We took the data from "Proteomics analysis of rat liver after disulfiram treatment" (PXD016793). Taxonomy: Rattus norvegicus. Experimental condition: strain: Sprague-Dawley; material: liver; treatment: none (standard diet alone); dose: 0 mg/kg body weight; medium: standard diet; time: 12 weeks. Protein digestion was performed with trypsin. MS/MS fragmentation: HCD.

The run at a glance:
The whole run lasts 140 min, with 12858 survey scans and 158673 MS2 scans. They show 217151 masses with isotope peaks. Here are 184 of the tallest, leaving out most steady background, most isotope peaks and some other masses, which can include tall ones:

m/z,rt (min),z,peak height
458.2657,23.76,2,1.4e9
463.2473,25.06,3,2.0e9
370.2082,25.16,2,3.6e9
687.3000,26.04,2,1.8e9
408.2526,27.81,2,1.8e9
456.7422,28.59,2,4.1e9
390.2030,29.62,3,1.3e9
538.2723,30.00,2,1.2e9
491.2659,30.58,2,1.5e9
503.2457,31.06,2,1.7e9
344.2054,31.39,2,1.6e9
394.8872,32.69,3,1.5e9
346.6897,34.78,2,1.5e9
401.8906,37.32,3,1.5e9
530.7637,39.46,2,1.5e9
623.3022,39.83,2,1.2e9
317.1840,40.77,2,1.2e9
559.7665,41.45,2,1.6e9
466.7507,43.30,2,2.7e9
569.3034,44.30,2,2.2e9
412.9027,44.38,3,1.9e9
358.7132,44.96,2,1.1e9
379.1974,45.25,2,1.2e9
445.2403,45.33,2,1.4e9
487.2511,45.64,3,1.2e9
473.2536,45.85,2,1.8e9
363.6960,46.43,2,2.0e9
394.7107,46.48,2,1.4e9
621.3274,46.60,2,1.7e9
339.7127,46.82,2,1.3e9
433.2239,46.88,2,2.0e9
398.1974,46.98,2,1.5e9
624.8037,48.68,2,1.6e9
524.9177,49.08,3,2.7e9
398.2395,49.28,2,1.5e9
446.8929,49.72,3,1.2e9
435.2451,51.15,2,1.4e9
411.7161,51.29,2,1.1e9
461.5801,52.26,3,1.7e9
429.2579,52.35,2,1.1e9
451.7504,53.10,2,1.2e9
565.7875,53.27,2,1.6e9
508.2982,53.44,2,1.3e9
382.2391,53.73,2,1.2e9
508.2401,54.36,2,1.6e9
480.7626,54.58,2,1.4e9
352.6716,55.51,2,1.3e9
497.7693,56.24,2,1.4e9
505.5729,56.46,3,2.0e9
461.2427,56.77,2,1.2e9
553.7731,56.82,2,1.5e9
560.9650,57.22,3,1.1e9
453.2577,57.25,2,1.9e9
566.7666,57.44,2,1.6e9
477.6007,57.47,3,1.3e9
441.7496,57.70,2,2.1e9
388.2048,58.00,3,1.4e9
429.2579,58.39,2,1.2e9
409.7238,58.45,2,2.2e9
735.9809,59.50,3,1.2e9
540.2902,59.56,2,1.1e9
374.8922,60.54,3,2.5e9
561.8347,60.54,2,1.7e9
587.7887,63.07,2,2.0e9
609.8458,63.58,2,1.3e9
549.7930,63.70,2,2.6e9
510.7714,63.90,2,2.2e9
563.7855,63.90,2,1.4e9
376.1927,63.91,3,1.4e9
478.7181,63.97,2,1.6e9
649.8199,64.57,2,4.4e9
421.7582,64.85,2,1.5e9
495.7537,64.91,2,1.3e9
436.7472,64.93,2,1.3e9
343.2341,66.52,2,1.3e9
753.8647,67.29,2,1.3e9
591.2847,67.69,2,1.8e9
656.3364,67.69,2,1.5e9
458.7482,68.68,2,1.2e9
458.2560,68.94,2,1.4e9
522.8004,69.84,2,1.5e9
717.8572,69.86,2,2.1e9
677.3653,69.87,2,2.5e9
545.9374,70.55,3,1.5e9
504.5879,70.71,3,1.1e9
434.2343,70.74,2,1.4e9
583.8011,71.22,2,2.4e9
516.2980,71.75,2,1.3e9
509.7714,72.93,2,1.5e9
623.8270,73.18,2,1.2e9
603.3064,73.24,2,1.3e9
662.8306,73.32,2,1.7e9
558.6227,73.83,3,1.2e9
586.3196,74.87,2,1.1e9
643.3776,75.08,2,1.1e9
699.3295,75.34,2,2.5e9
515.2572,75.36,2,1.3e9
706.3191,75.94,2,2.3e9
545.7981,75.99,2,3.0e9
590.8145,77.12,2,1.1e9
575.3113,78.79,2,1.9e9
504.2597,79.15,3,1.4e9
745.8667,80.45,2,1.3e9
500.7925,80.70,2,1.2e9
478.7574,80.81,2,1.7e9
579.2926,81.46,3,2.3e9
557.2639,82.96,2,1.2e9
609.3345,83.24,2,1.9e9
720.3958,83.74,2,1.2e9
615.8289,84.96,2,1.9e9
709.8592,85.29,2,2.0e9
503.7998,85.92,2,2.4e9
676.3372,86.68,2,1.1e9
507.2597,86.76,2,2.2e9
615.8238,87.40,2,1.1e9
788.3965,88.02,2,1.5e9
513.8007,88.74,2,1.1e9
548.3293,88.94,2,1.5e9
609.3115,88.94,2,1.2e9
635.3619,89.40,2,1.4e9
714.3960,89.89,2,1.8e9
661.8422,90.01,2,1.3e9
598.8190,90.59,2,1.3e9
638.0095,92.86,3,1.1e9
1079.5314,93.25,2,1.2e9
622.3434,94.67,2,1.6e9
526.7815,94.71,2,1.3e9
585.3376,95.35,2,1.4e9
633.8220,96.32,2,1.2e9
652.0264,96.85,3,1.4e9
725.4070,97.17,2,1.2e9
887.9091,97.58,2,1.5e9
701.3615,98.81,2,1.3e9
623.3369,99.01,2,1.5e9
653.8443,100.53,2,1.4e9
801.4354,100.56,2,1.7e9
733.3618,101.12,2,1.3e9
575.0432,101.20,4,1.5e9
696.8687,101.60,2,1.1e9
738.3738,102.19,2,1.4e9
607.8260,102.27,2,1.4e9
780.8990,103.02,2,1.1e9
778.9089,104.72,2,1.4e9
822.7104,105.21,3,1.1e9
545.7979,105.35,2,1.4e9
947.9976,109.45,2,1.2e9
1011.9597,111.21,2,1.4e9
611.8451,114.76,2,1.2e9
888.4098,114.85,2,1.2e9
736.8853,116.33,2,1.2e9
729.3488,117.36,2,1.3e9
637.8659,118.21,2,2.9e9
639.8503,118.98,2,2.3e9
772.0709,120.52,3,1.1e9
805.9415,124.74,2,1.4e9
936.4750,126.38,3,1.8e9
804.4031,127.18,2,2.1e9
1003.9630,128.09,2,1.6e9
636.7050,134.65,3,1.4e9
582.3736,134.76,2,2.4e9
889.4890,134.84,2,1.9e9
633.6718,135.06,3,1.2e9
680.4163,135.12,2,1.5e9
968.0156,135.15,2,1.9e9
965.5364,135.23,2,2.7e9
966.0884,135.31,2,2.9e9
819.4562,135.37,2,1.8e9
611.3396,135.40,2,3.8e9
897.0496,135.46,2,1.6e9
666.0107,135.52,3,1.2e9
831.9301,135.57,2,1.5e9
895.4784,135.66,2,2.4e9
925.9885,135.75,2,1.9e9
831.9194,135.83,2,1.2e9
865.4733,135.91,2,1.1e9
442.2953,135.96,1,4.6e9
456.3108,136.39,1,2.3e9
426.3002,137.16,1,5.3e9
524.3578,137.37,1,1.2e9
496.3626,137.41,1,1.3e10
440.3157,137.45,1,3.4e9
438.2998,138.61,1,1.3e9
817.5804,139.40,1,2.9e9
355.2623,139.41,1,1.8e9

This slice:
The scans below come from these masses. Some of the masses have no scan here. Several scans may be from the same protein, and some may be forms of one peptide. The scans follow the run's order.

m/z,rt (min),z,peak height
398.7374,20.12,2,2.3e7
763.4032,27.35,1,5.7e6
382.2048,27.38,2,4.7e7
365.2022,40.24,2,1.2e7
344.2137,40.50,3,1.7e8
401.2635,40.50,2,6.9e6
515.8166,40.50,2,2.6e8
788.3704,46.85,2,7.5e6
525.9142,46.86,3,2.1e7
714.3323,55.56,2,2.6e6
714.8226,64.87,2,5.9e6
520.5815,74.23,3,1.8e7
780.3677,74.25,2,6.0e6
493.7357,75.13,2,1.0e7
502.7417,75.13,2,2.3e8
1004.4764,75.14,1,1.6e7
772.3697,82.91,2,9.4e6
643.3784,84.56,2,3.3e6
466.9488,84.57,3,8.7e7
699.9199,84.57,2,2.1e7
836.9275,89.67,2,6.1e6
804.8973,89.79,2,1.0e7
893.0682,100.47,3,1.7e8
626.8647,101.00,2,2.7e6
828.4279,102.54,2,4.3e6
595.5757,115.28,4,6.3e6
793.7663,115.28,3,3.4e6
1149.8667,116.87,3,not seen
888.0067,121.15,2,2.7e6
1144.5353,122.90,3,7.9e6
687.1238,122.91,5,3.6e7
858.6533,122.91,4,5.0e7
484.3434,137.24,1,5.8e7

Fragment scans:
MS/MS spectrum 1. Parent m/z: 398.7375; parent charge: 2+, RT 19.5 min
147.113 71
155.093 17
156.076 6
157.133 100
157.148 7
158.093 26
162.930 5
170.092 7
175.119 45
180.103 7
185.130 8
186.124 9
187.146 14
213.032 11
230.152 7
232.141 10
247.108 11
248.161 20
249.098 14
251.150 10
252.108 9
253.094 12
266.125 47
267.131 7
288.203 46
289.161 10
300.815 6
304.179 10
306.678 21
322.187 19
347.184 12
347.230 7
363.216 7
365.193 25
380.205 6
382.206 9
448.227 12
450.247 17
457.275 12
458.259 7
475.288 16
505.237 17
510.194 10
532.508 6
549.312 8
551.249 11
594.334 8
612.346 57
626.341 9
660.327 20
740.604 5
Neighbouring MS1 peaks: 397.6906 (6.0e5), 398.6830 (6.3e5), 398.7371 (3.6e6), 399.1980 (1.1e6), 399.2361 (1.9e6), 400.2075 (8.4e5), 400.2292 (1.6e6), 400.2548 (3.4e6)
Peak annotations: y1 at 147.113, a2 at 157.133, b2 at 185.130, y2-H2O at 230.152, y2 at 248.161, int IH at 251.150, int HQ at 266.125, b3-H2O at 304.179, y5++ at 306.678, b3 at 322.187, y3 at 347.230, y6++ at 363.216, int HQV at 365.193, b4 at 450.247, y4-H2O at 457.275, y4-NH3 at 458.259, y4 at 475.288, b5 at 549.312, y5-H2O at 594.334, y5 at 612.346
Possible identities: {"AIHQVTK": 0.99}
Protein: Aspartate aminotransferase, mitochondrial (Got2, P00507)

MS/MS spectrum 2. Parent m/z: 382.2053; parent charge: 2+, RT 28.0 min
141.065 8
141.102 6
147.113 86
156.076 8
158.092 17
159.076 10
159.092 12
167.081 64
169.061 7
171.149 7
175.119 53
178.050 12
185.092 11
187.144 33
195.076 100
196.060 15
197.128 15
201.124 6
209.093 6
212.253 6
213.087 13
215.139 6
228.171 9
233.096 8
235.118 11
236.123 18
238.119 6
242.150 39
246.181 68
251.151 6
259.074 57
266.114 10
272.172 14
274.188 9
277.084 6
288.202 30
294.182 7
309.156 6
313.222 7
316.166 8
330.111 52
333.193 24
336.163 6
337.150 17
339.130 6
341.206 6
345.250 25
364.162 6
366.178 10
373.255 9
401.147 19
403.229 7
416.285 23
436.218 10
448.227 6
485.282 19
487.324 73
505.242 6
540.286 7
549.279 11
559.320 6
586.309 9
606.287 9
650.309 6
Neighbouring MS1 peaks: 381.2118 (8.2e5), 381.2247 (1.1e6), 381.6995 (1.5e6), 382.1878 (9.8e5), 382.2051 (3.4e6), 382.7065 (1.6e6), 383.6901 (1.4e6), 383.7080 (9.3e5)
Peak annotations: y1 at 147.113, b2-CH4SO at 213.087, y2-H2O at 228.171, int AAV at 242.150, y2 at 246.181, b2-H2O at 259.074, b2 at 277.084, b3-H2O at 330.111, y3 at 345.250, b4-H2O at 401.147, y4 at 416.285, y5 at 487.324
Possible identities: {"EM(ox)AAVVK": 0.99}
Protein: Aspartate aminotransferase, mitochondrial (Got2, P00507)

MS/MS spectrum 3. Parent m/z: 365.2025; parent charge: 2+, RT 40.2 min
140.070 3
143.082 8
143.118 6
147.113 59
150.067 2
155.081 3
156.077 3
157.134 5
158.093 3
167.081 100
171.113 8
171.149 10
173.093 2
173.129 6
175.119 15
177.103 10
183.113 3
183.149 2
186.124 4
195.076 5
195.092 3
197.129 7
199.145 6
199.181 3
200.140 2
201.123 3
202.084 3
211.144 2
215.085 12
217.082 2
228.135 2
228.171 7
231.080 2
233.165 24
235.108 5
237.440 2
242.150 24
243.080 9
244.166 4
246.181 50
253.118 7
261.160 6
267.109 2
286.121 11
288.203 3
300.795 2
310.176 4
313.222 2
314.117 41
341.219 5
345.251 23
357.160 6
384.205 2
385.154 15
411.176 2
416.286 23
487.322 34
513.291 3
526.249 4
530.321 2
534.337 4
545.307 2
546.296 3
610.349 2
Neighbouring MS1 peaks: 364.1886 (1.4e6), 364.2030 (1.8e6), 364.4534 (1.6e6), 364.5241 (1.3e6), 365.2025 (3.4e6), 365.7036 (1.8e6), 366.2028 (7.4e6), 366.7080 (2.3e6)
Compared with scan 2, this peptide measures about 34.01 Da lighter. Recurring here: that scan's y1, y2, y3, y4 and y5. Shifted by that mass: that scan's b2 to 243.080.
Peak annotations: int AA at 143.082, int AV-CO at 143.118, y1 at 147.113, int AV at 171.113, int VV-CO at 171.149, int VV at 199.145, a2 at 215.085, y2-H2O at 228.171, int AAV at 242.150, b2 at 243.080, y5++ at 244.166, y2 at 246.181, a3 at 286.121, b3 at 314.117, int AAVV at 341.219, y3 at 345.251, a4 at 357.160, b4 at 385.154, y4 at 416.286, y5 at 487.322
Possible identities: {"(pyro)-EMAAVVK": 0.70, "something else": 0.30}
Protein: Aspartate aminotransferase, mitochondrial (Got2, P00507), if the peptide is right

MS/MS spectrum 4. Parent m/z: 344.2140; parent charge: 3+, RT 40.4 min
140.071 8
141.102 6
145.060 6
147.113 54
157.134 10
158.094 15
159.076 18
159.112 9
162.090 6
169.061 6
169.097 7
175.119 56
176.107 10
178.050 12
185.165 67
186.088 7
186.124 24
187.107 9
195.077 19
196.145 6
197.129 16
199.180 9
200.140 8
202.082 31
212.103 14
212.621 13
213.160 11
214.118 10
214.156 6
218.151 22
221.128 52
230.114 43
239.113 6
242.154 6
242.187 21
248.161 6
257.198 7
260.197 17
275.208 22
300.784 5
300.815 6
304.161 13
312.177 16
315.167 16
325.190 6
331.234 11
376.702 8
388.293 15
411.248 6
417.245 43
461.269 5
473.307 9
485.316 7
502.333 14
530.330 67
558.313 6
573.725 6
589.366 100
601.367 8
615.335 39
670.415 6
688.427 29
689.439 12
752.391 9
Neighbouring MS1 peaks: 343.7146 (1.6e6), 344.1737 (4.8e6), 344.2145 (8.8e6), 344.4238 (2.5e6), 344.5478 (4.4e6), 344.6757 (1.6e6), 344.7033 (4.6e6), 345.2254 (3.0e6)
Peak annotations: y1 at 147.113, b2-H2O at 212.103, b2 at 230.114, y2-H2O at 257.198, y2 at 275.208, int SNL at 315.167, b3-H2O at 325.190, y3 at 388.293, y4 at 502.333, y5 at 589.366, y6 at 688.427
Possible identities: {"TQLVSNLKK": 0.99}
Protein: Aspartate aminotransferase, mitochondrial (Got2, P00507)
Likely also present: TFSGQTHGFVHR (4+), giving y1 at 175.119, y2 at 312.177, y3 at 411.248, y4 at 558.313, y5 at 615.335, y6 at 752.391

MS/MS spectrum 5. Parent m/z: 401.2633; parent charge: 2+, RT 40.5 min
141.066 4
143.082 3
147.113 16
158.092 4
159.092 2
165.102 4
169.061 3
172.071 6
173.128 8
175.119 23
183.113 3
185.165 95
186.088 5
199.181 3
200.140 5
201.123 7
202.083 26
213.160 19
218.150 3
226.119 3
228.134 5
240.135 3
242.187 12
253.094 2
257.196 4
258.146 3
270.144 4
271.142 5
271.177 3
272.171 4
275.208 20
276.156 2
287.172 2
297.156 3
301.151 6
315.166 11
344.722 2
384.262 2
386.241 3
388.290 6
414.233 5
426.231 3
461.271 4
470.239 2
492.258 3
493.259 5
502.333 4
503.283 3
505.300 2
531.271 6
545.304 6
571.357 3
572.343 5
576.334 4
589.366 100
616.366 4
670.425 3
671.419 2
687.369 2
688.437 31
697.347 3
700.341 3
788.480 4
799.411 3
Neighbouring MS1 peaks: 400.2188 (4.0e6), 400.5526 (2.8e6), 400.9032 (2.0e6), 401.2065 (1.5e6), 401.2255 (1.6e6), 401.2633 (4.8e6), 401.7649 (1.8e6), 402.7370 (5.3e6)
Against scan 4, this peptide measures about 229.11 Da lighter. The two peak together, so the shorter may have broken off the longer in the ion source. Shared peaks include that scan's y1, y2, y3, y4, y5 and y6.
Peak annotations: y1 at 147.113, a2 at 185.165, int NL-CO at 200.140, int SN at 202.083, b2 at 213.160, int NL at 228.134, int LK at 242.187, y2-H2O at 257.196, y2 at 275.208, int SNL-H2O at 297.156, int VSN at 301.151, int SNL at 315.166, y6++ at 344.722, a4 at 386.241, y3 at 388.290, b4 at 414.233, y4 at 502.333, y5-H2O at 571.357, y5-NH3 at 572.343, y5 at 589.366, y6-H2O at 670.425, y6-NH3 at 671.419, y6 at 688.437
Possible identities: {"LVSNLKK": 0.99}
Protein: Aspartate aminotransferase, mitochondrial (Got2, P00507)

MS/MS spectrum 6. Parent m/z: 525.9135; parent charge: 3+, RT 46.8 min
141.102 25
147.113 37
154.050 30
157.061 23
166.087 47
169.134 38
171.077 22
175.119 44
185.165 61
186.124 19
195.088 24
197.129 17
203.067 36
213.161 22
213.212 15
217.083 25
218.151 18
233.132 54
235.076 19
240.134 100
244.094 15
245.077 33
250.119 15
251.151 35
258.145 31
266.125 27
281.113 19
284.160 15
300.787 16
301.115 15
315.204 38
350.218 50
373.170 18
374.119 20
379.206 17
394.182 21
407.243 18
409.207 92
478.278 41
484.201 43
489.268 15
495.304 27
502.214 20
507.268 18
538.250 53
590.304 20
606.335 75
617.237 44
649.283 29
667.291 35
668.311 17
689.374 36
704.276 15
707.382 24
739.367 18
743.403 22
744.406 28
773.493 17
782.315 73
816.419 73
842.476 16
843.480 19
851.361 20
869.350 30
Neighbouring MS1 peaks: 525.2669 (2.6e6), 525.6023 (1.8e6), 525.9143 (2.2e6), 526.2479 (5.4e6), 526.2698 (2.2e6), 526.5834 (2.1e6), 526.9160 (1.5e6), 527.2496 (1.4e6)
Peak annotations: y1 at 166.087, a2 at 185.165, b2 at 213.161, int HGA at 266.125, y2 at 281.113, b3 at 350.218, int EKD at 373.170, int DEE at 374.119, int LHGA at 379.206, int HGAQ at 394.182, b4 at 407.243, y3 at 409.207, b5 at 478.278, int DEEK at 502.214, y4 at 538.250, b6 at 606.335, y5-H2O at 649.283, y5 at 667.291, b7-H2O at 689.374, b7 at 707.382, y6 at 782.315, y7 at 869.350
Possible identities: {"VLHGAQTSDEEKDF": 0.99}
Protein: SRA stem-loop-interacting RNA-binding protein, mitochondrial (Slirp, D4A4W6)

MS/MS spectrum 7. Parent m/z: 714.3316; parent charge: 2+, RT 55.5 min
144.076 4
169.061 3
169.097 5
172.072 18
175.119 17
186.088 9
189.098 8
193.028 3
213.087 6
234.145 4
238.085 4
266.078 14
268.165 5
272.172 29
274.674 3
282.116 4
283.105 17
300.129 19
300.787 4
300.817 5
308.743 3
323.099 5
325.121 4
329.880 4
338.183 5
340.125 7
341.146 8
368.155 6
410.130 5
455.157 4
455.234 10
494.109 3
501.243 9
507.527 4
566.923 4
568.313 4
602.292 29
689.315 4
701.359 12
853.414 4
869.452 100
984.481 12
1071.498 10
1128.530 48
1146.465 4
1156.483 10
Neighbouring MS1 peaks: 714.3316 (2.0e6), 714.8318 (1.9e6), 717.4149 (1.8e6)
Peak annotations: a2 at 144.076, int PA at 169.097, b2 at 172.072, y1 at 175.119, int GQ at 186.088, int DP at 213.087, int PAV at 268.165, b3-H2O at 282.116, b3-NH3 at 283.105, b3 at 300.129, y2 at 338.183, b4-NH3 at 340.125, y3 at 501.243, y4 at 602.292, y5 at 701.359, y7 at 869.452, y8 at 984.481, y9 at 1071.498, y10 at 1128.530
Possible identities: {"NGQGSDPAVTYYR": 0.99}
Protein: Cytochrome b5 type B (Cyb5b, P04166)

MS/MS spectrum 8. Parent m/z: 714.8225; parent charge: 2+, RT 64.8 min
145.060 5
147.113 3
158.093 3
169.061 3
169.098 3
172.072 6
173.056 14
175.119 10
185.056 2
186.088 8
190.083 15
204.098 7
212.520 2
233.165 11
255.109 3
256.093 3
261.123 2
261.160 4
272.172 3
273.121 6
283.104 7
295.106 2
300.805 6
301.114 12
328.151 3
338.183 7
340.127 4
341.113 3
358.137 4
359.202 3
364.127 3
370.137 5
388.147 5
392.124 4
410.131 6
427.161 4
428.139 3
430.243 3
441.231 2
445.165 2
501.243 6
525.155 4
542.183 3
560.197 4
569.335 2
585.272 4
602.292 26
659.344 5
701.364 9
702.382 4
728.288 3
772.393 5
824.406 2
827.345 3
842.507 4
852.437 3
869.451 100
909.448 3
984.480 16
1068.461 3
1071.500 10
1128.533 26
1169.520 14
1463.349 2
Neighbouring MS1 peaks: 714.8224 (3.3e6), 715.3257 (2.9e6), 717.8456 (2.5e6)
Relative to scan 7, the neutral mass is about 0.98 Da heavier. Shared peaks include scan 7's y2, y3, y4, y5, y7, y8, y9 and y10. Moved by the same mass: scan 7's b2 to 173.056, b3 to 301.114.
Peak annotations: a2 at 145.060, y1-NH3 at 158.093, int PA at 169.098, b2 at 173.056, y1 at 175.119, int GQ at 186.088, a3 at 273.121, b3-H2O at 283.104, b3 at 301.114, y2 at 338.183, b4-H2O at 340.127, b4-NH3 at 341.113, b4 at 358.137, int QGSD at 388.147, b5-H2O at 427.161, b5-NH3 at 428.139, b5 at 445.165, y3 at 501.243, b6-H2O at 542.183, b6 at 560.197, y4-NH3 at 585.272, y4 at 602.292, y5 at 701.364, b8 at 728.288, y6 at 772.393, b9 at 827.345, y7-NH3 at 852.437, y7 at 869.451, y8 at 984.480, y9 at 1071.500, y10 at 1128.533
Possible identities: {"N(deam)GQGSDPAVTYYR": 0.95}
Protein: Cytochrome b5 type B (Cyb5b, P04166)

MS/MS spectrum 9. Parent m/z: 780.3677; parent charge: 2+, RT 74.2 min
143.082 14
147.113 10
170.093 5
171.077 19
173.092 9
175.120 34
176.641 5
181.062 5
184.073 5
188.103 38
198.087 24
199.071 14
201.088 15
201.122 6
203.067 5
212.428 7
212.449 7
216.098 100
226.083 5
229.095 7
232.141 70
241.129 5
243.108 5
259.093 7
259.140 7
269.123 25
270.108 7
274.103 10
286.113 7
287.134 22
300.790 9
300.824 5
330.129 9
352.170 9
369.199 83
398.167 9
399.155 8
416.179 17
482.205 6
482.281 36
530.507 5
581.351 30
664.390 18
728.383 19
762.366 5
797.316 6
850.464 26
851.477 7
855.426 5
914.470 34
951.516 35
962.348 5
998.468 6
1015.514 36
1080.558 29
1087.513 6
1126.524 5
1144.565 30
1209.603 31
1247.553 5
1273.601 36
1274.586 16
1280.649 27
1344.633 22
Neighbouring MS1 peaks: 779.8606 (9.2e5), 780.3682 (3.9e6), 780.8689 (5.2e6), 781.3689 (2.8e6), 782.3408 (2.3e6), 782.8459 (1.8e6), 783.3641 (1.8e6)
Peak annotations: int TA at 173.092, y1 at 175.120, a2 at 188.103, b2-H2O at 198.087, b2-NH3 at 199.071, int AE at 201.088, b2 at 216.098, y2 at 232.141, int EE at 259.093, a3 at 259.140, b3-H2O at 269.123, b3-NH3 at 270.108, b3 at 287.134, int AEE at 330.129, y3-NH3 at 352.170, y3 at 369.199, b4-H2O at 398.167, b4-NH3 at 399.155, b4 at 416.179, y4 at 482.281, y5 at 581.351, y6-CH4SO at 664.390, y6 at 728.383, y7-CH4SO at 850.464, y7 at 914.470, y8-CH4SO at 951.516, b8-NH3 at 962.348, y8 at 1015.514, y9-CH4SO at 1080.558, y9 at 1144.565, y10-CH4SO at 1209.603, y10 at 1273.601, y11 at 1344.633
Possible identities: {"NTAEETWM(ox)VIHGR": 0.99}
Protein: Cytochrome b5 type B (Cyb5b, P04166)

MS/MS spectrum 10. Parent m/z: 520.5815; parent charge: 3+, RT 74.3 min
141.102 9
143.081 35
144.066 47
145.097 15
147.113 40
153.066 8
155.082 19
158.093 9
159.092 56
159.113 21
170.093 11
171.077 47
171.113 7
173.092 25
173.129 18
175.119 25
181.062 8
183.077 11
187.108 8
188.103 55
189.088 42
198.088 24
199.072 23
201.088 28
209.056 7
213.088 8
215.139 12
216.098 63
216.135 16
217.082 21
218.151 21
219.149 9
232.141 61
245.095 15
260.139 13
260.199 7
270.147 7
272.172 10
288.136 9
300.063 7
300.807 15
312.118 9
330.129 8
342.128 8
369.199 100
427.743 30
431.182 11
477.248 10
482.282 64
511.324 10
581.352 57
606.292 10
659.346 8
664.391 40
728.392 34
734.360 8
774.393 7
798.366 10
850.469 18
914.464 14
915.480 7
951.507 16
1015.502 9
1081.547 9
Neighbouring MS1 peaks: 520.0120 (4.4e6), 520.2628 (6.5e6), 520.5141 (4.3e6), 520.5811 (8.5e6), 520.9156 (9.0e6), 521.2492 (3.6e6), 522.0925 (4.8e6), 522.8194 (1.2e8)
Same neutral mass as scan 9, at another charge and at about the same time. The peaks in common include scan 9's b2, y1, y2, y3, y4, y5, y6 and y7.
Peak annotations: int TA-CO at 145.097, int TA-H2O at 155.082, y1-NH3 at 158.093, imm(W) at 159.092, int TA at 173.092, y1 at 175.119, int AE-H2O at 183.077, a2 at 188.103, b2-H2O at 198.088, b2-NH3 at 199.072, int AE at 201.088, b2 at 216.098, y2 at 232.141, int TW-CO at 260.139, int TW at 288.136, int AEE-H2O at 312.118, int AEE at 330.129, y3 at 369.199, y4 at 482.282, y5 at 581.352, y6-CH4SO at 664.391, y6 at 728.392, y7-CH4SO at 850.469, y7 at 914.464
Possible identities: {"NTAEETWM(ox)VIHGR": 0.99}
Protein: Cytochrome b5 type B (Cyb5b, P04166)

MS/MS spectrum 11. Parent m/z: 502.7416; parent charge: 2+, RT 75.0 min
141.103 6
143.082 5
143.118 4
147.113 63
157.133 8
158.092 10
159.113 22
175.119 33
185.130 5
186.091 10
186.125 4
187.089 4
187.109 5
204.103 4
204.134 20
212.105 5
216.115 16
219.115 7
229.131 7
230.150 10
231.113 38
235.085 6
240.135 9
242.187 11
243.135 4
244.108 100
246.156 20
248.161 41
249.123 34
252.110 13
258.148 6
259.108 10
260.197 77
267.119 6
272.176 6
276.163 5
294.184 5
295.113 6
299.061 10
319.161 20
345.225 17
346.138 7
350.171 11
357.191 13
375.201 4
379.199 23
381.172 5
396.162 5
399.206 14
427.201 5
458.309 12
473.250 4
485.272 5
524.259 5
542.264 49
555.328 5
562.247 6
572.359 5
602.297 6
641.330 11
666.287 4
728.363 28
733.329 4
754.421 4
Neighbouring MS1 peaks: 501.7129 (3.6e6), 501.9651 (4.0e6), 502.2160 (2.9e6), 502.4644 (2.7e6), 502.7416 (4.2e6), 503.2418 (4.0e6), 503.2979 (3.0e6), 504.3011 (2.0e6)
Peak annotations: y1 at 147.113, y2-H2O at 230.150, y2 at 248.161, a2 at 249.123, b2-H2O at 259.108, b3-H2O at 346.138, int SVY at 350.171, y3 at 379.199, y4-H2O at 524.259, y4 at 542.264, y5 at 641.330, y6 at 728.363
Possible identities: {"EFSVYMTK": 0.99}
Protein: Aspartate aminotransferase, mitochondrial (Got2, P00507)

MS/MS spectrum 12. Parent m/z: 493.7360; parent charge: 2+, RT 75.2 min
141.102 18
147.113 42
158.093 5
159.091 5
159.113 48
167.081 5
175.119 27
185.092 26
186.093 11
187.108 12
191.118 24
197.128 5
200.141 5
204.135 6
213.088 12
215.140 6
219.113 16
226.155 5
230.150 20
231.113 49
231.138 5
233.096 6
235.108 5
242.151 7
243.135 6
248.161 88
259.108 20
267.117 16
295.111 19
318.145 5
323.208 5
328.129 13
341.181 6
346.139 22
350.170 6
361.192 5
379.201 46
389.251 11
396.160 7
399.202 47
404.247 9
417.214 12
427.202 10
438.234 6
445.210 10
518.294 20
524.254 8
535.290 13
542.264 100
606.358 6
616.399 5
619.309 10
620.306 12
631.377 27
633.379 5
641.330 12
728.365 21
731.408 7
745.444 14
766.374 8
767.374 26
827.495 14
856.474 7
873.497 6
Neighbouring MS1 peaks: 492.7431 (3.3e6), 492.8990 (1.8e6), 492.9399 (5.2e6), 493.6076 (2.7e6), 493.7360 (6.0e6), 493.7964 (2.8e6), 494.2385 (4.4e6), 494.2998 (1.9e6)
Relative to scan 11, this peptide measures about 18.01 Da lighter. Shared peaks include scan 11's y1, y2, y3, y4, y5 and y6.
Peak annotations: y1 at 147.113, int SV-CO at 159.113, int SV at 187.108, y2-H2O at 230.150, a2 at 231.113, int MT at 233.096, int FS at 235.108, y2 at 248.161, b2 at 259.108, int YM-CO at 267.117, int YM at 295.111, a3 at 318.145, b3-H2O at 328.129, b3 at 346.139, int SVY at 350.170, y3-H2O at 361.192, y3 at 379.201, int YMT at 396.160, a4 at 417.214, b4-H2O at 427.202, b4 at 445.210, y4-H2O at 524.254, y4 at 542.264, y5 at 641.330, y6 at 728.365
Possible identities: {"(pyro)-EFSVYMTK": 0.75, "something else": 0.25}
Protein: Aspartate aminotransferase, mitochondrial (Got2, P00507), if the peptide is right

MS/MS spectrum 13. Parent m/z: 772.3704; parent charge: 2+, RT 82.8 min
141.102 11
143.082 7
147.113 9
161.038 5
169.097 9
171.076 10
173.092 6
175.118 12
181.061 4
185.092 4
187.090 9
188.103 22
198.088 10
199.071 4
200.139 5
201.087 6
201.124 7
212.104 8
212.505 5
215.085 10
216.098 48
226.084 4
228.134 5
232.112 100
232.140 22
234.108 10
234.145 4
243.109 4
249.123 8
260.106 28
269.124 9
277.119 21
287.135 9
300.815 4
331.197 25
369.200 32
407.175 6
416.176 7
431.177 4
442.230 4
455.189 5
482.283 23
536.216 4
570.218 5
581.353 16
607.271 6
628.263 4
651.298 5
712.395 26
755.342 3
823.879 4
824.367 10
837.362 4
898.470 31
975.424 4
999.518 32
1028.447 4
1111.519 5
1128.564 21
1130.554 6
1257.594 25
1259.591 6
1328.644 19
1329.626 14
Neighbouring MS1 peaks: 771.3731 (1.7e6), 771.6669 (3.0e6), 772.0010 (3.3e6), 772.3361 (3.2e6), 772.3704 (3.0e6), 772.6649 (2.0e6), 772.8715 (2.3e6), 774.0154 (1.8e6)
Against scan 9, the neutral mass is about 15.99 Da lighter. The peaks in common include scan 9's b2, b3, b4, y1, y2, y3, y4 and y5. Shifted by that mass: that scan's y6 to 712.395, y7 to 898.470, y8 to 999.518, y9 to 1128.564, y10 to 1257.594.
Peak annotations: int TA at 173.092, y1 at 175.118, a2 at 188.103, b2-H2O at 198.088, b2-NH3 at 199.071, int AE at 201.087, b2 at 216.098, y2 at 232.140, b3-H2O at 269.124, b3 at 287.135, y3 at 369.200, b4 at 416.176, int TAEE at 431.177, y4 at 482.283, y5 at 581.353, b6-H2O at 628.263, y6 at 712.395, y7 at 898.470, y8 at 999.518, y9 at 1128.564, y10 at 1257.594, y11 at 1328.644
Possible identities: {"NTAEETWMVIHGR": 0.99}
Protein: Cytochrome b5 type B (Cyb5b, P04166)
Likely also present: C(cam)VFEMPNENDKLNDM(ox)EPSK (3+), giving y1 at 147.113, y2 at 234.145, b2 at 260.106, y3 at 331.197, b3 at 407.175, b4 at 536.216, y5 at 607.271

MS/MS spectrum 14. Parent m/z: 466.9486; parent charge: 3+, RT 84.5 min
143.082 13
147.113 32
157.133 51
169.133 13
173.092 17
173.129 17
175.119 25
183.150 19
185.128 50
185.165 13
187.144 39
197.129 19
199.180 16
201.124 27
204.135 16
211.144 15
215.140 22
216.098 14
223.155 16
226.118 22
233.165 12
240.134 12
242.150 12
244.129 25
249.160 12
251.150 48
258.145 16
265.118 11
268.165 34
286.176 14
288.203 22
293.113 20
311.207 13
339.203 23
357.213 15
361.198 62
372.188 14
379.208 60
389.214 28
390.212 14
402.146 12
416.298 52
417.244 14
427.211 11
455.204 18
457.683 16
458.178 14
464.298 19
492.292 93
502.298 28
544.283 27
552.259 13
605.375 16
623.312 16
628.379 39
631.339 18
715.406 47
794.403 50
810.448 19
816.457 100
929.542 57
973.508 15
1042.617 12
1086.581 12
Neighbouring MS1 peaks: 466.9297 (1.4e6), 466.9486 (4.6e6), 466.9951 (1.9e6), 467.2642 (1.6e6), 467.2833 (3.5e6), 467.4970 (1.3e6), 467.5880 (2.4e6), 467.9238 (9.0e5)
Peak annotations: y1 at 147.113, a2 at 157.133, b2 at 185.128, int AAT-H2O at 226.118, int AAT at 244.129, int ATI-H2O at 268.165, int ATI at 286.176, b4-H2O at 339.203, b4 at 357.213, y3 at 416.298, y5 at 628.379, y6 at 715.406, y7 at 816.457, y8 at 929.542, y9 at 1042.617
Possible identities: {"IAATILTSPDLRK": 0.99}
Protein: Aspartate aminotransferase, mitochondrial (Got2, P00507)
Likely also present: HLQIIYEINQK (3+), giving b2 at 251.150, b3 at 379.208, y3 at 389.214, b4 at 492.292, y4 at 502.298, b5 at 605.375, y5 at 631.339, y6 at 794.403

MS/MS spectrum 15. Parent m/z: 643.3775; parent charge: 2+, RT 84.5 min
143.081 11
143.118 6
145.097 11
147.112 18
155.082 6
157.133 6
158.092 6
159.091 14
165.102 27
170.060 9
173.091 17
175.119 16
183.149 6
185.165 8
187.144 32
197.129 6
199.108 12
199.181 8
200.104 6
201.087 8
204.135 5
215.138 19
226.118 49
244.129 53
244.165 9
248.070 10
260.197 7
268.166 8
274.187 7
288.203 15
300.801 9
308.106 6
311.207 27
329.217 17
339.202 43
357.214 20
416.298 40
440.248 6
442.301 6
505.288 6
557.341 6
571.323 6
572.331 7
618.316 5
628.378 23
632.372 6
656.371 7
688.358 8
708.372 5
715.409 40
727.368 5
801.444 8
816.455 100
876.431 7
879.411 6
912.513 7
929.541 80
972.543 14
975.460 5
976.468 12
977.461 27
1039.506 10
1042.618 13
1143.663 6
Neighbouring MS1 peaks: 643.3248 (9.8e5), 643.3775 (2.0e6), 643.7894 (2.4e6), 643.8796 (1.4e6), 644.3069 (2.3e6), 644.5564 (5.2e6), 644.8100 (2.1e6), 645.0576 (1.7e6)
Relative to scan 14, the neutral mass is about 113.08 Da lighter. The two peak together, so the shorter may have broken off the longer in the ion source. Recurring here: that scan's y1, y3, y5, y6, y7, y8 and y9. Moved by the same mass: that scan's b4 to 244.129 (b3 here).
Peak annotations: b2 at 143.081, int AT-CO at 145.097, y1 at 147.112, int AT-H2O at 155.082, int AT at 173.091, int TI-CO at 187.144, int TI-H2O at 197.129, int TI at 215.138, b3-H2O at 226.118, b3 at 244.129, a4 at 329.217, b4-H2O at 339.202, b4 at 357.214, y3 at 416.298, y5 at 628.378, y6 at 715.409, y7 at 816.455, y8-NH3 at 912.513, y8 at 929.541, y9 at 1042.618, y10 at 1143.663
Possible identities: {"AATILTSPDLRK": 0.99}
Protein: Aspartate aminotransferase, mitochondrial (Got2, P00507)

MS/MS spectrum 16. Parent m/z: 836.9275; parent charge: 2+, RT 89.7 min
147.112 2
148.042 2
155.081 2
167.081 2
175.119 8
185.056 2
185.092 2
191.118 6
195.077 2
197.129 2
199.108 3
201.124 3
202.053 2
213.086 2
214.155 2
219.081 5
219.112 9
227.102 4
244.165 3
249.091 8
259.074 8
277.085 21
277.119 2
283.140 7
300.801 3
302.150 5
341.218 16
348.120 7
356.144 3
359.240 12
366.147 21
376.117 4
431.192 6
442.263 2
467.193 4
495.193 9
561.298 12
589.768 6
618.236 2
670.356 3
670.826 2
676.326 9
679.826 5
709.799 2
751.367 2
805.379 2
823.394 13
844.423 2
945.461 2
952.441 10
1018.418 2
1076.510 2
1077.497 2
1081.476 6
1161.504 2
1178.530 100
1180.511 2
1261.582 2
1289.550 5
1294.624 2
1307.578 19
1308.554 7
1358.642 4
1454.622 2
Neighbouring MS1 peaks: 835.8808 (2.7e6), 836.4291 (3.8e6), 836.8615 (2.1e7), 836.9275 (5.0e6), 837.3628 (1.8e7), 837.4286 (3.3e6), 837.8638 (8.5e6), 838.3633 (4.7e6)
Peak annotations: y1 at 147.112, b2 at 201.124, y2 at 244.165, y3 at 341.218, y4 at 442.263, y6 at 670.356, y13-H2O++ at 670.826, y13++ at 679.826, b8 at 844.423, y10 at 1076.510, y12 at 1261.582, y13 at 1358.642
Possible identities: {"ISLPGQM(ox)TGTPMTPPK selected as M+1": 0.50, "ISLPGQMTGTPM(ox)TPPK selected as M+1": 0.40}
Protein: Golgi reassembly stacking protein 2 (Gorasp2, A0A8I6A616)

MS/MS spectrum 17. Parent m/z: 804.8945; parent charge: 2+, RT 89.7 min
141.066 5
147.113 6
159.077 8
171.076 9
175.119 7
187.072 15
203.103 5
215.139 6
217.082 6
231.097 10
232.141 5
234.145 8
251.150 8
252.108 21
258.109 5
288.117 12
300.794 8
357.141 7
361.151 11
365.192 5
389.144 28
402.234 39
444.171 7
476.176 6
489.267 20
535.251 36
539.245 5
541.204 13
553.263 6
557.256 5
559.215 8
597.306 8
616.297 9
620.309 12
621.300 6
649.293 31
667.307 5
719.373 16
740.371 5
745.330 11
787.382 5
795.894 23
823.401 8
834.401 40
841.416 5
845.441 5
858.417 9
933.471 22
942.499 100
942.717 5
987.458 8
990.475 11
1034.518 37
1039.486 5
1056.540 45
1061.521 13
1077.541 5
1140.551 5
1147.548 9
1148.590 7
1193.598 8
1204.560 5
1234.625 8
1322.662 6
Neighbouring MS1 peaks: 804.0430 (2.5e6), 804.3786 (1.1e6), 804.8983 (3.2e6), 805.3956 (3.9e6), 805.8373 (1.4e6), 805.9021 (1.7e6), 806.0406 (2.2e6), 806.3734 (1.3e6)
Peak annotations: y1 at 147.113, a2 at 159.077, b2 at 187.072, y2 at 234.145, b3 at 288.117, b4-H2O at 357.141, y4 at 402.234, b5-H2O at 444.171, y5 at 489.267, b6-H2O at 557.256, y6 at 620.309, y7 at 719.373, precursor-H2O++ at 795.894, y8 at 834.401, y9 at 933.471, y10 at 1034.518, y12 at 1234.625
Possible identities: {"ADTSSLTVDVMSPASK": 0.99}
Protein: Golgi reassembly stacking protein 2 (Gorasp2, A0A8I6A616)

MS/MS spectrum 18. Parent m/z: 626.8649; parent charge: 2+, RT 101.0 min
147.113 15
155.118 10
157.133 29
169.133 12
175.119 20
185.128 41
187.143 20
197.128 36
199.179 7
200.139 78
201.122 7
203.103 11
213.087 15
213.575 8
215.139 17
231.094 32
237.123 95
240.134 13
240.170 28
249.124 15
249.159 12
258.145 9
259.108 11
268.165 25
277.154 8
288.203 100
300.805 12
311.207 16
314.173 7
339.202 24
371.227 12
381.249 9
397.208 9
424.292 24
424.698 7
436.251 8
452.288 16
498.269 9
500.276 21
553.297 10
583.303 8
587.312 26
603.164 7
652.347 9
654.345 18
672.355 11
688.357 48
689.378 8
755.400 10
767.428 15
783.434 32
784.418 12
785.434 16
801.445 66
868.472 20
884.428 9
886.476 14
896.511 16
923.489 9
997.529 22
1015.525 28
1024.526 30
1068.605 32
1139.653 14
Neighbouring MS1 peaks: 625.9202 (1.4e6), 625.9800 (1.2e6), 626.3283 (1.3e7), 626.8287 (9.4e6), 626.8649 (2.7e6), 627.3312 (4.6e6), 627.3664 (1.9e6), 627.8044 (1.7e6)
Peak annotations: a2 at 157.133, y1 at 175.119, b2 at 185.128, int AT(-h2o)I at 268.165, y2 at 288.203, a4 at 311.207, b4 at 339.202, int AT(-h2o)IL at 381.249, a5 at 424.292, b5 at 452.288, y4 at 500.276, y5 at 587.312, y6 at 688.357, y7-H2O at 783.434, y7-NH3 at 784.418, y7 at 801.445, y8-H2O at 896.511, y10 at 1068.605, y11 at 1139.653
Possible identities: {"IAAT(-h2o)ILTSPDLR": 0.45, "something else": 0.55}
Protein: Aspartate aminotransferase, mitochondrial (Got2, P00507), if the peptide is right

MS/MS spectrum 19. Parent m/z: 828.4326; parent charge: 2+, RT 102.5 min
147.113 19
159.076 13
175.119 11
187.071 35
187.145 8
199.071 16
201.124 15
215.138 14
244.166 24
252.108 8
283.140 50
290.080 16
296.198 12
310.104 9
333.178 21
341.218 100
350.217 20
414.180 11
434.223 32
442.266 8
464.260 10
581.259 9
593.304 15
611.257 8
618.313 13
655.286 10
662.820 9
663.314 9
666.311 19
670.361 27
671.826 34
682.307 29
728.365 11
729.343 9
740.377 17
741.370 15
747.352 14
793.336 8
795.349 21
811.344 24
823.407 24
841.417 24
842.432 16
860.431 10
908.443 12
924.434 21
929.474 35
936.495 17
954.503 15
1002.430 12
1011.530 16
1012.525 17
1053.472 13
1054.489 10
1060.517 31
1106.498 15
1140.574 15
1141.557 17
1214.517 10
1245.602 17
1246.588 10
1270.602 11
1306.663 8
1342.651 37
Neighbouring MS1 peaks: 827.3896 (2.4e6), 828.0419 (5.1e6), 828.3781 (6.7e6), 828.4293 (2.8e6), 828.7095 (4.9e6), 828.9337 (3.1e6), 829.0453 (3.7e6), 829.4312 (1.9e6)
Peak annotations: y1 at 147.113, b2 at 201.124, y2 at 244.166, int PGQ at 283.140, b3-H2O at 296.198, y3 at 341.218, int PGQM at 414.180, y4 at 442.266, y13-H2O++ at 662.820, y13-NH3++ at 663.314, y6 at 670.361, y13++ at 671.826, y14++ at 728.365, y9 at 929.474, y10 at 1060.517, y12 at 1245.602, y13 at 1342.651
Possible identities: {"ISLPGQMTGTPMTPPK": 0.99}
Protein: Golgi reassembly stacking protein 2 (Gorasp2, A0A8I6A616)
Likely also present: VIHNEFTLGEEC(cam)ELETM(ox)TGEK (3+), giving y3 at 333.178, b3 at 350.217, y4 at 434.223, b4 at 464.260, y5 at 581.259, b5 at 593.304, y6 at 682.307, b6 at 740.377, y7 at 811.344, b7 at 841.417, y8 at 924.434, b8 at 954.503, b9 at 1011.530, y9 at 1053.472, b10 at 1140.574

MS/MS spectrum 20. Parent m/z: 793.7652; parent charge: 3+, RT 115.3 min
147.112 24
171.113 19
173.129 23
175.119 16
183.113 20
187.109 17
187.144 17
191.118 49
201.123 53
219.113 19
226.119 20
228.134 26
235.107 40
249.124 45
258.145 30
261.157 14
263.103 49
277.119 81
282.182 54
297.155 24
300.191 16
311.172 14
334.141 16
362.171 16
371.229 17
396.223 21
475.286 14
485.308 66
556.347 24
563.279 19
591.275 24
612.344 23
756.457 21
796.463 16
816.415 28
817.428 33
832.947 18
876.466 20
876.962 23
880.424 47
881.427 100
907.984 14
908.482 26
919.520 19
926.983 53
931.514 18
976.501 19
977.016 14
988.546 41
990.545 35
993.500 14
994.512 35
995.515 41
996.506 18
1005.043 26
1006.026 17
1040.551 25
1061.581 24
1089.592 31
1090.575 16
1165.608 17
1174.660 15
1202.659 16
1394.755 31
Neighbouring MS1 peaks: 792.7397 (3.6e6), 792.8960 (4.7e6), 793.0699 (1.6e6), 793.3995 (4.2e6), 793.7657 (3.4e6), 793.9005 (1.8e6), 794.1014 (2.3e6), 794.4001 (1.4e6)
Compared with scan 1, this peptide measures about 1582.81 Da heavier. The peaks in common include that scan's y1, y4 and y5.
Peak annotations: y1 at 147.112, a2 at 173.129, b2-H2O at 183.113, b2 at 201.123, int VAG at 228.134, int SVA at 258.145, b3-H2O at 282.182, b3 at 300.191, b4 at 371.229, y4 at 475.286, y5 at 612.344, y7 at 796.463, y15++ at 832.947, y16++ at 876.466, y16++ isotope at 876.962, y17++ at 926.983, y8 at 990.545, y19-NH3++ at 996.506, y19++ at 1005.043, y20++ at 1040.551, y9 at 1061.581, y10 at 1174.660, y12 at 1394.755
Possible identities: {"ISVAGVTSGNVGYLAH(cam)AIHQVTK": 0.90}
Protein: Aspartate aminotransferase, mitochondrial (Got2, P00507)

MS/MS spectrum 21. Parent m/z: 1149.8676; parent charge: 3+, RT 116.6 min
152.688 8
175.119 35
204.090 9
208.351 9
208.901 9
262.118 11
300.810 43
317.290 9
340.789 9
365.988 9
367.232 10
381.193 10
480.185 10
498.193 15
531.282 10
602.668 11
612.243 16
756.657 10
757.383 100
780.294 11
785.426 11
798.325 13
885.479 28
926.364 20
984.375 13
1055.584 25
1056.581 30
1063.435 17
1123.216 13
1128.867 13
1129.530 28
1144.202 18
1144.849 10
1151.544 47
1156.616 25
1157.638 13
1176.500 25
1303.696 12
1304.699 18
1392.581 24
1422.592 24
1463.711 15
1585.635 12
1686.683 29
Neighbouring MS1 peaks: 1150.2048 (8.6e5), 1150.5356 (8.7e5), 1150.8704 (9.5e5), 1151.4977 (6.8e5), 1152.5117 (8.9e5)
Peak annotations: y1 at 175.119, b5-H2O at 480.185, b5 at 498.193, y4 at 531.282, b6 at 612.243, y6 at 757.383, b7-H2O at 780.294, b7 at 798.325, y7 at 885.479, b8 at 926.364, y9 at 1055.584, y9 isotope at 1056.581, b9 at 1063.435, precursor-NH3+++ at 1144.202, y10 at 1156.616, b10 at 1176.500, y11 at 1303.696, y11 isotope at 1304.699, b12 at 1392.581, y12 at 1463.711
Possible identities: {"EGSSHNWQHITDQIGM(ox)FC(cam)FTGLKPEQVER": 0.99}
Protein: Aspartate aminotransferase, mitochondrial (Got2, P00507)

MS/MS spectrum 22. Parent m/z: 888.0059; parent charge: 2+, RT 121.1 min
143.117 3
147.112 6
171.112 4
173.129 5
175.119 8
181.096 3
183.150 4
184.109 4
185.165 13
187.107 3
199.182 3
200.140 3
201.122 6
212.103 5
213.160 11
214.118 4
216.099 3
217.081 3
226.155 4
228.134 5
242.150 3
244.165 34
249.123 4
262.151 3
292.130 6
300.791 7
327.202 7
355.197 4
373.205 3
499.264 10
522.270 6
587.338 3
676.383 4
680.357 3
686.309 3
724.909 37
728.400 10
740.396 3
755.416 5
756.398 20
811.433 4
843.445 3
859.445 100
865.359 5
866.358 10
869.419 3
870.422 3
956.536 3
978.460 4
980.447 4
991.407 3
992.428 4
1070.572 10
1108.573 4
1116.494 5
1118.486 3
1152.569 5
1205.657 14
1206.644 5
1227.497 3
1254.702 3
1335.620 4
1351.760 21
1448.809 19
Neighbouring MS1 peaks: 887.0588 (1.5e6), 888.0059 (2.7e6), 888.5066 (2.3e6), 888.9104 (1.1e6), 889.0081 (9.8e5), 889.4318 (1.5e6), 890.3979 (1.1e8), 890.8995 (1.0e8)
Peak annotations: y1 at 147.112, a2 at 185.165, b2 at 213.160, y2-H2O at 226.155, y2 at 244.165, b3 at 327.202, y3-H2O at 355.197, y3 at 373.205, y5 at 587.338, y12++ at 676.383, y13++ at 724.909, y8 at 956.536, y9 at 1070.572, y11 at 1254.702, y12 at 1351.760, y13 at 1448.809
Possible identities: {"LVNPPALNQLQTLEPK": 0.99}
Protein: Acyl-coenzyme A thioesterase 8 (Acot8, Q8VHK0)

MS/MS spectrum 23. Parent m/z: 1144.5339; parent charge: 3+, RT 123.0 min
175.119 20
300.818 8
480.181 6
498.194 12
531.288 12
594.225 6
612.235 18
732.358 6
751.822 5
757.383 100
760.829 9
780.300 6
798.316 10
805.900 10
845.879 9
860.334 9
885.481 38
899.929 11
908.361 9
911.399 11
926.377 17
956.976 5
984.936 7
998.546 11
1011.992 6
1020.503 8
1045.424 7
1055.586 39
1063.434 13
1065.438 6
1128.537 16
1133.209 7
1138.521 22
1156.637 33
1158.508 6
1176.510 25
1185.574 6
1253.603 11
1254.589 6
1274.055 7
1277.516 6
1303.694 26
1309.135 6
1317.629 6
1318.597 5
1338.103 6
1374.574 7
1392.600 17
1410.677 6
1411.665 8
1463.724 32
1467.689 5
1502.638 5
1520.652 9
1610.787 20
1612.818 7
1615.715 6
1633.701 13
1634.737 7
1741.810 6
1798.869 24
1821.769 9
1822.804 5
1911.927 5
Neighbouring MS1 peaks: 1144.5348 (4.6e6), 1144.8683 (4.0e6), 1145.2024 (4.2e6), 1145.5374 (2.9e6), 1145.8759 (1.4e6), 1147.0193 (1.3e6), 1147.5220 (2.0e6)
Against scan 21, this peptide measures about 16.00 Da lighter. Recurring here: scan 21's y1, y4, y6, y7, y9, y10, y11 and y12.
Peak annotations: y1 at 175.119, b5-H2O at 480.181, b5 at 498.194, y4 at 531.288, b6-H2O at 594.225, b6 at 612.235, y12++ at 732.358, b13-H2O++ at 751.822, y6 at 757.383, b13++ at 760.829, b7-H2O at 780.300, b7 at 798.316, y13++ at 805.900, b15++ at 845.879, y7 at 885.481, y15++ at 899.929, b8-H2O at 908.361, b16++ at 911.399, b8 at 926.377, b17++ at 984.936, y8 at 998.546, y17-NH3++ at 1011.992, y17++ at 1020.503, b9-H2O at 1045.424, y9 at 1055.586, b9 at 1063.434, y19++ at 1128.537, precursor-H2O+++ at 1138.521, y10 at 1156.637, b10-H2O at 1158.508, b10 at 1176.510, y21++ at 1253.603, b22++ at 1274.055, y11 at 1303.694, y22-NH3++ at 1309.135, y22++ at 1317.629, b23++ at 1338.103, b12-H2O at 1374.574, b12 at 1392.600, y23++ at 1410.677, y12 at 1463.724, y24++ at 1467.689, b13-H2O at 1502.638, b13 at 1520.652, y13 at 1610.787, b14-H2O at 1615.715, y14 at 1741.810, y15 at 1798.869, b16 at 1821.769, y16 at 1911.927
Possible identities: {"EGSSHNWQHITDQIGMFC(cam)FTGLKPEQVER": 0.99}
Protein: Aspartate aminotransferase, mitochondrial (Got2, P00507)

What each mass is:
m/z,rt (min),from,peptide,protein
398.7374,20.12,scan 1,AIHQVTK,Got2
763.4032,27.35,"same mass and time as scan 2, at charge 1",EM(ox)AAVVK,Got2
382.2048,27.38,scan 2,EM(ox)AAVVK,Got2
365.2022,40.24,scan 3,(pyro)-EMAAVVK (uncertain),"Got2, if the peptide is right"
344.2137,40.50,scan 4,TQLVSNLKK,Got2
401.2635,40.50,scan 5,LVSNLKK,Got2
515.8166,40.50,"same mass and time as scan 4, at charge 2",TQLVSNLKK,Got2
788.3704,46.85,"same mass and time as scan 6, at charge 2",VLHGAQTSDEEKDF,Slirp
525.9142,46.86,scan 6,VLHGAQTSDEEKDF,Slirp
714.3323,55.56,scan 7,NGQGSDPAVTYYR,Cyb5b
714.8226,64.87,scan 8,N(deam)GQGSDPAVTYYR,Cyb5b
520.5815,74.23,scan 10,NTAEETWM(ox)VIHGR,Cyb5b
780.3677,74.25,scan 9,NTAEETWM(ox)VIHGR,Cyb5b
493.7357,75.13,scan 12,(pyro)-EFSVYMTK (uncertain),"Got2, if the peptide is right"
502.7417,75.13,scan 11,EFSVYMTK,Got2
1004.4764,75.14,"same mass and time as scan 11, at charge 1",EFSVYMTK,Got2
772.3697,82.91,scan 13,NTAEETWMVIHGR,Cyb5b
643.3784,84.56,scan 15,AATILTSPDLRK,Got2
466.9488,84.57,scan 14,IAATILTSPDLRK,Got2
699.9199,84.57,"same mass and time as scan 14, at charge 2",IAATILTSPDLRK,Got2
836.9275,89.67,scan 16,ISLPGQM(ox)TGTPMTPPK selected as M+1 (site uncertain),Gorasp2
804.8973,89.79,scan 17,ADTSSLTVDVMSPASK,Gorasp2
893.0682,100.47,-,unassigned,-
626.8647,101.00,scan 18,IAAT(-h2o)ILTSPDLR (only a guess),"Got2, if the peptide is right"
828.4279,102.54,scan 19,ISLPGQMTGTPMTPPK,Gorasp2
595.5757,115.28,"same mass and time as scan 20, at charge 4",ISVAGVTSGNVGYLAH(cam)AIHQVTK,Got2
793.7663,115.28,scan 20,ISVAGVTSGNVGYLAH(cam)AIHQVTK,Got2
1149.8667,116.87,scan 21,EGSSHNWQHITDQIGM(ox)FC(cam)FTGLKPEQVER,Got2
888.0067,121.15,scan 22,LVNPPALNQLQTLEPK,Acot8
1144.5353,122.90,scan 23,EGSSHNWQHITDQIGMFC(cam)FTGLKPEQVER,Got2
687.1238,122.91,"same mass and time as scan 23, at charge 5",EGSSHNWQHITDQIGMFC(cam)FTGLKPEQVER,Got2
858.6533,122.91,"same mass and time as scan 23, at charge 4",EGSSHNWQHITDQIGMFC(cam)FTGLKPEQVER,Got2
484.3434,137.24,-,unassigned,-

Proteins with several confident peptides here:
- Scans 1, 2, 4, 5, 11, 14, 15, 20, 21 and 23: 9 peptides of Aspartate aminotransferase, mitochondrial (Got2, P00507). These scans cover residues 228-234, 326-338, 356-393, 397-404 and 408-430 of its 430 residues. Scans 3, 12 and 18 may belong here too.
- Scans 7, 8, 9, 10 and 13: 2 peptides of Cytochrome b5 type B (Cyb5b, P04166). These scans cover residues 12-24 and 32-44 of its 146 residues.
- Scans 16, 17 and 19: 2 peptides of Golgi reassembly stacking protein 2 (Gorasp2, A0A8I6A616). These scans cover residues 213-228 and 407-422 of its 454 residues.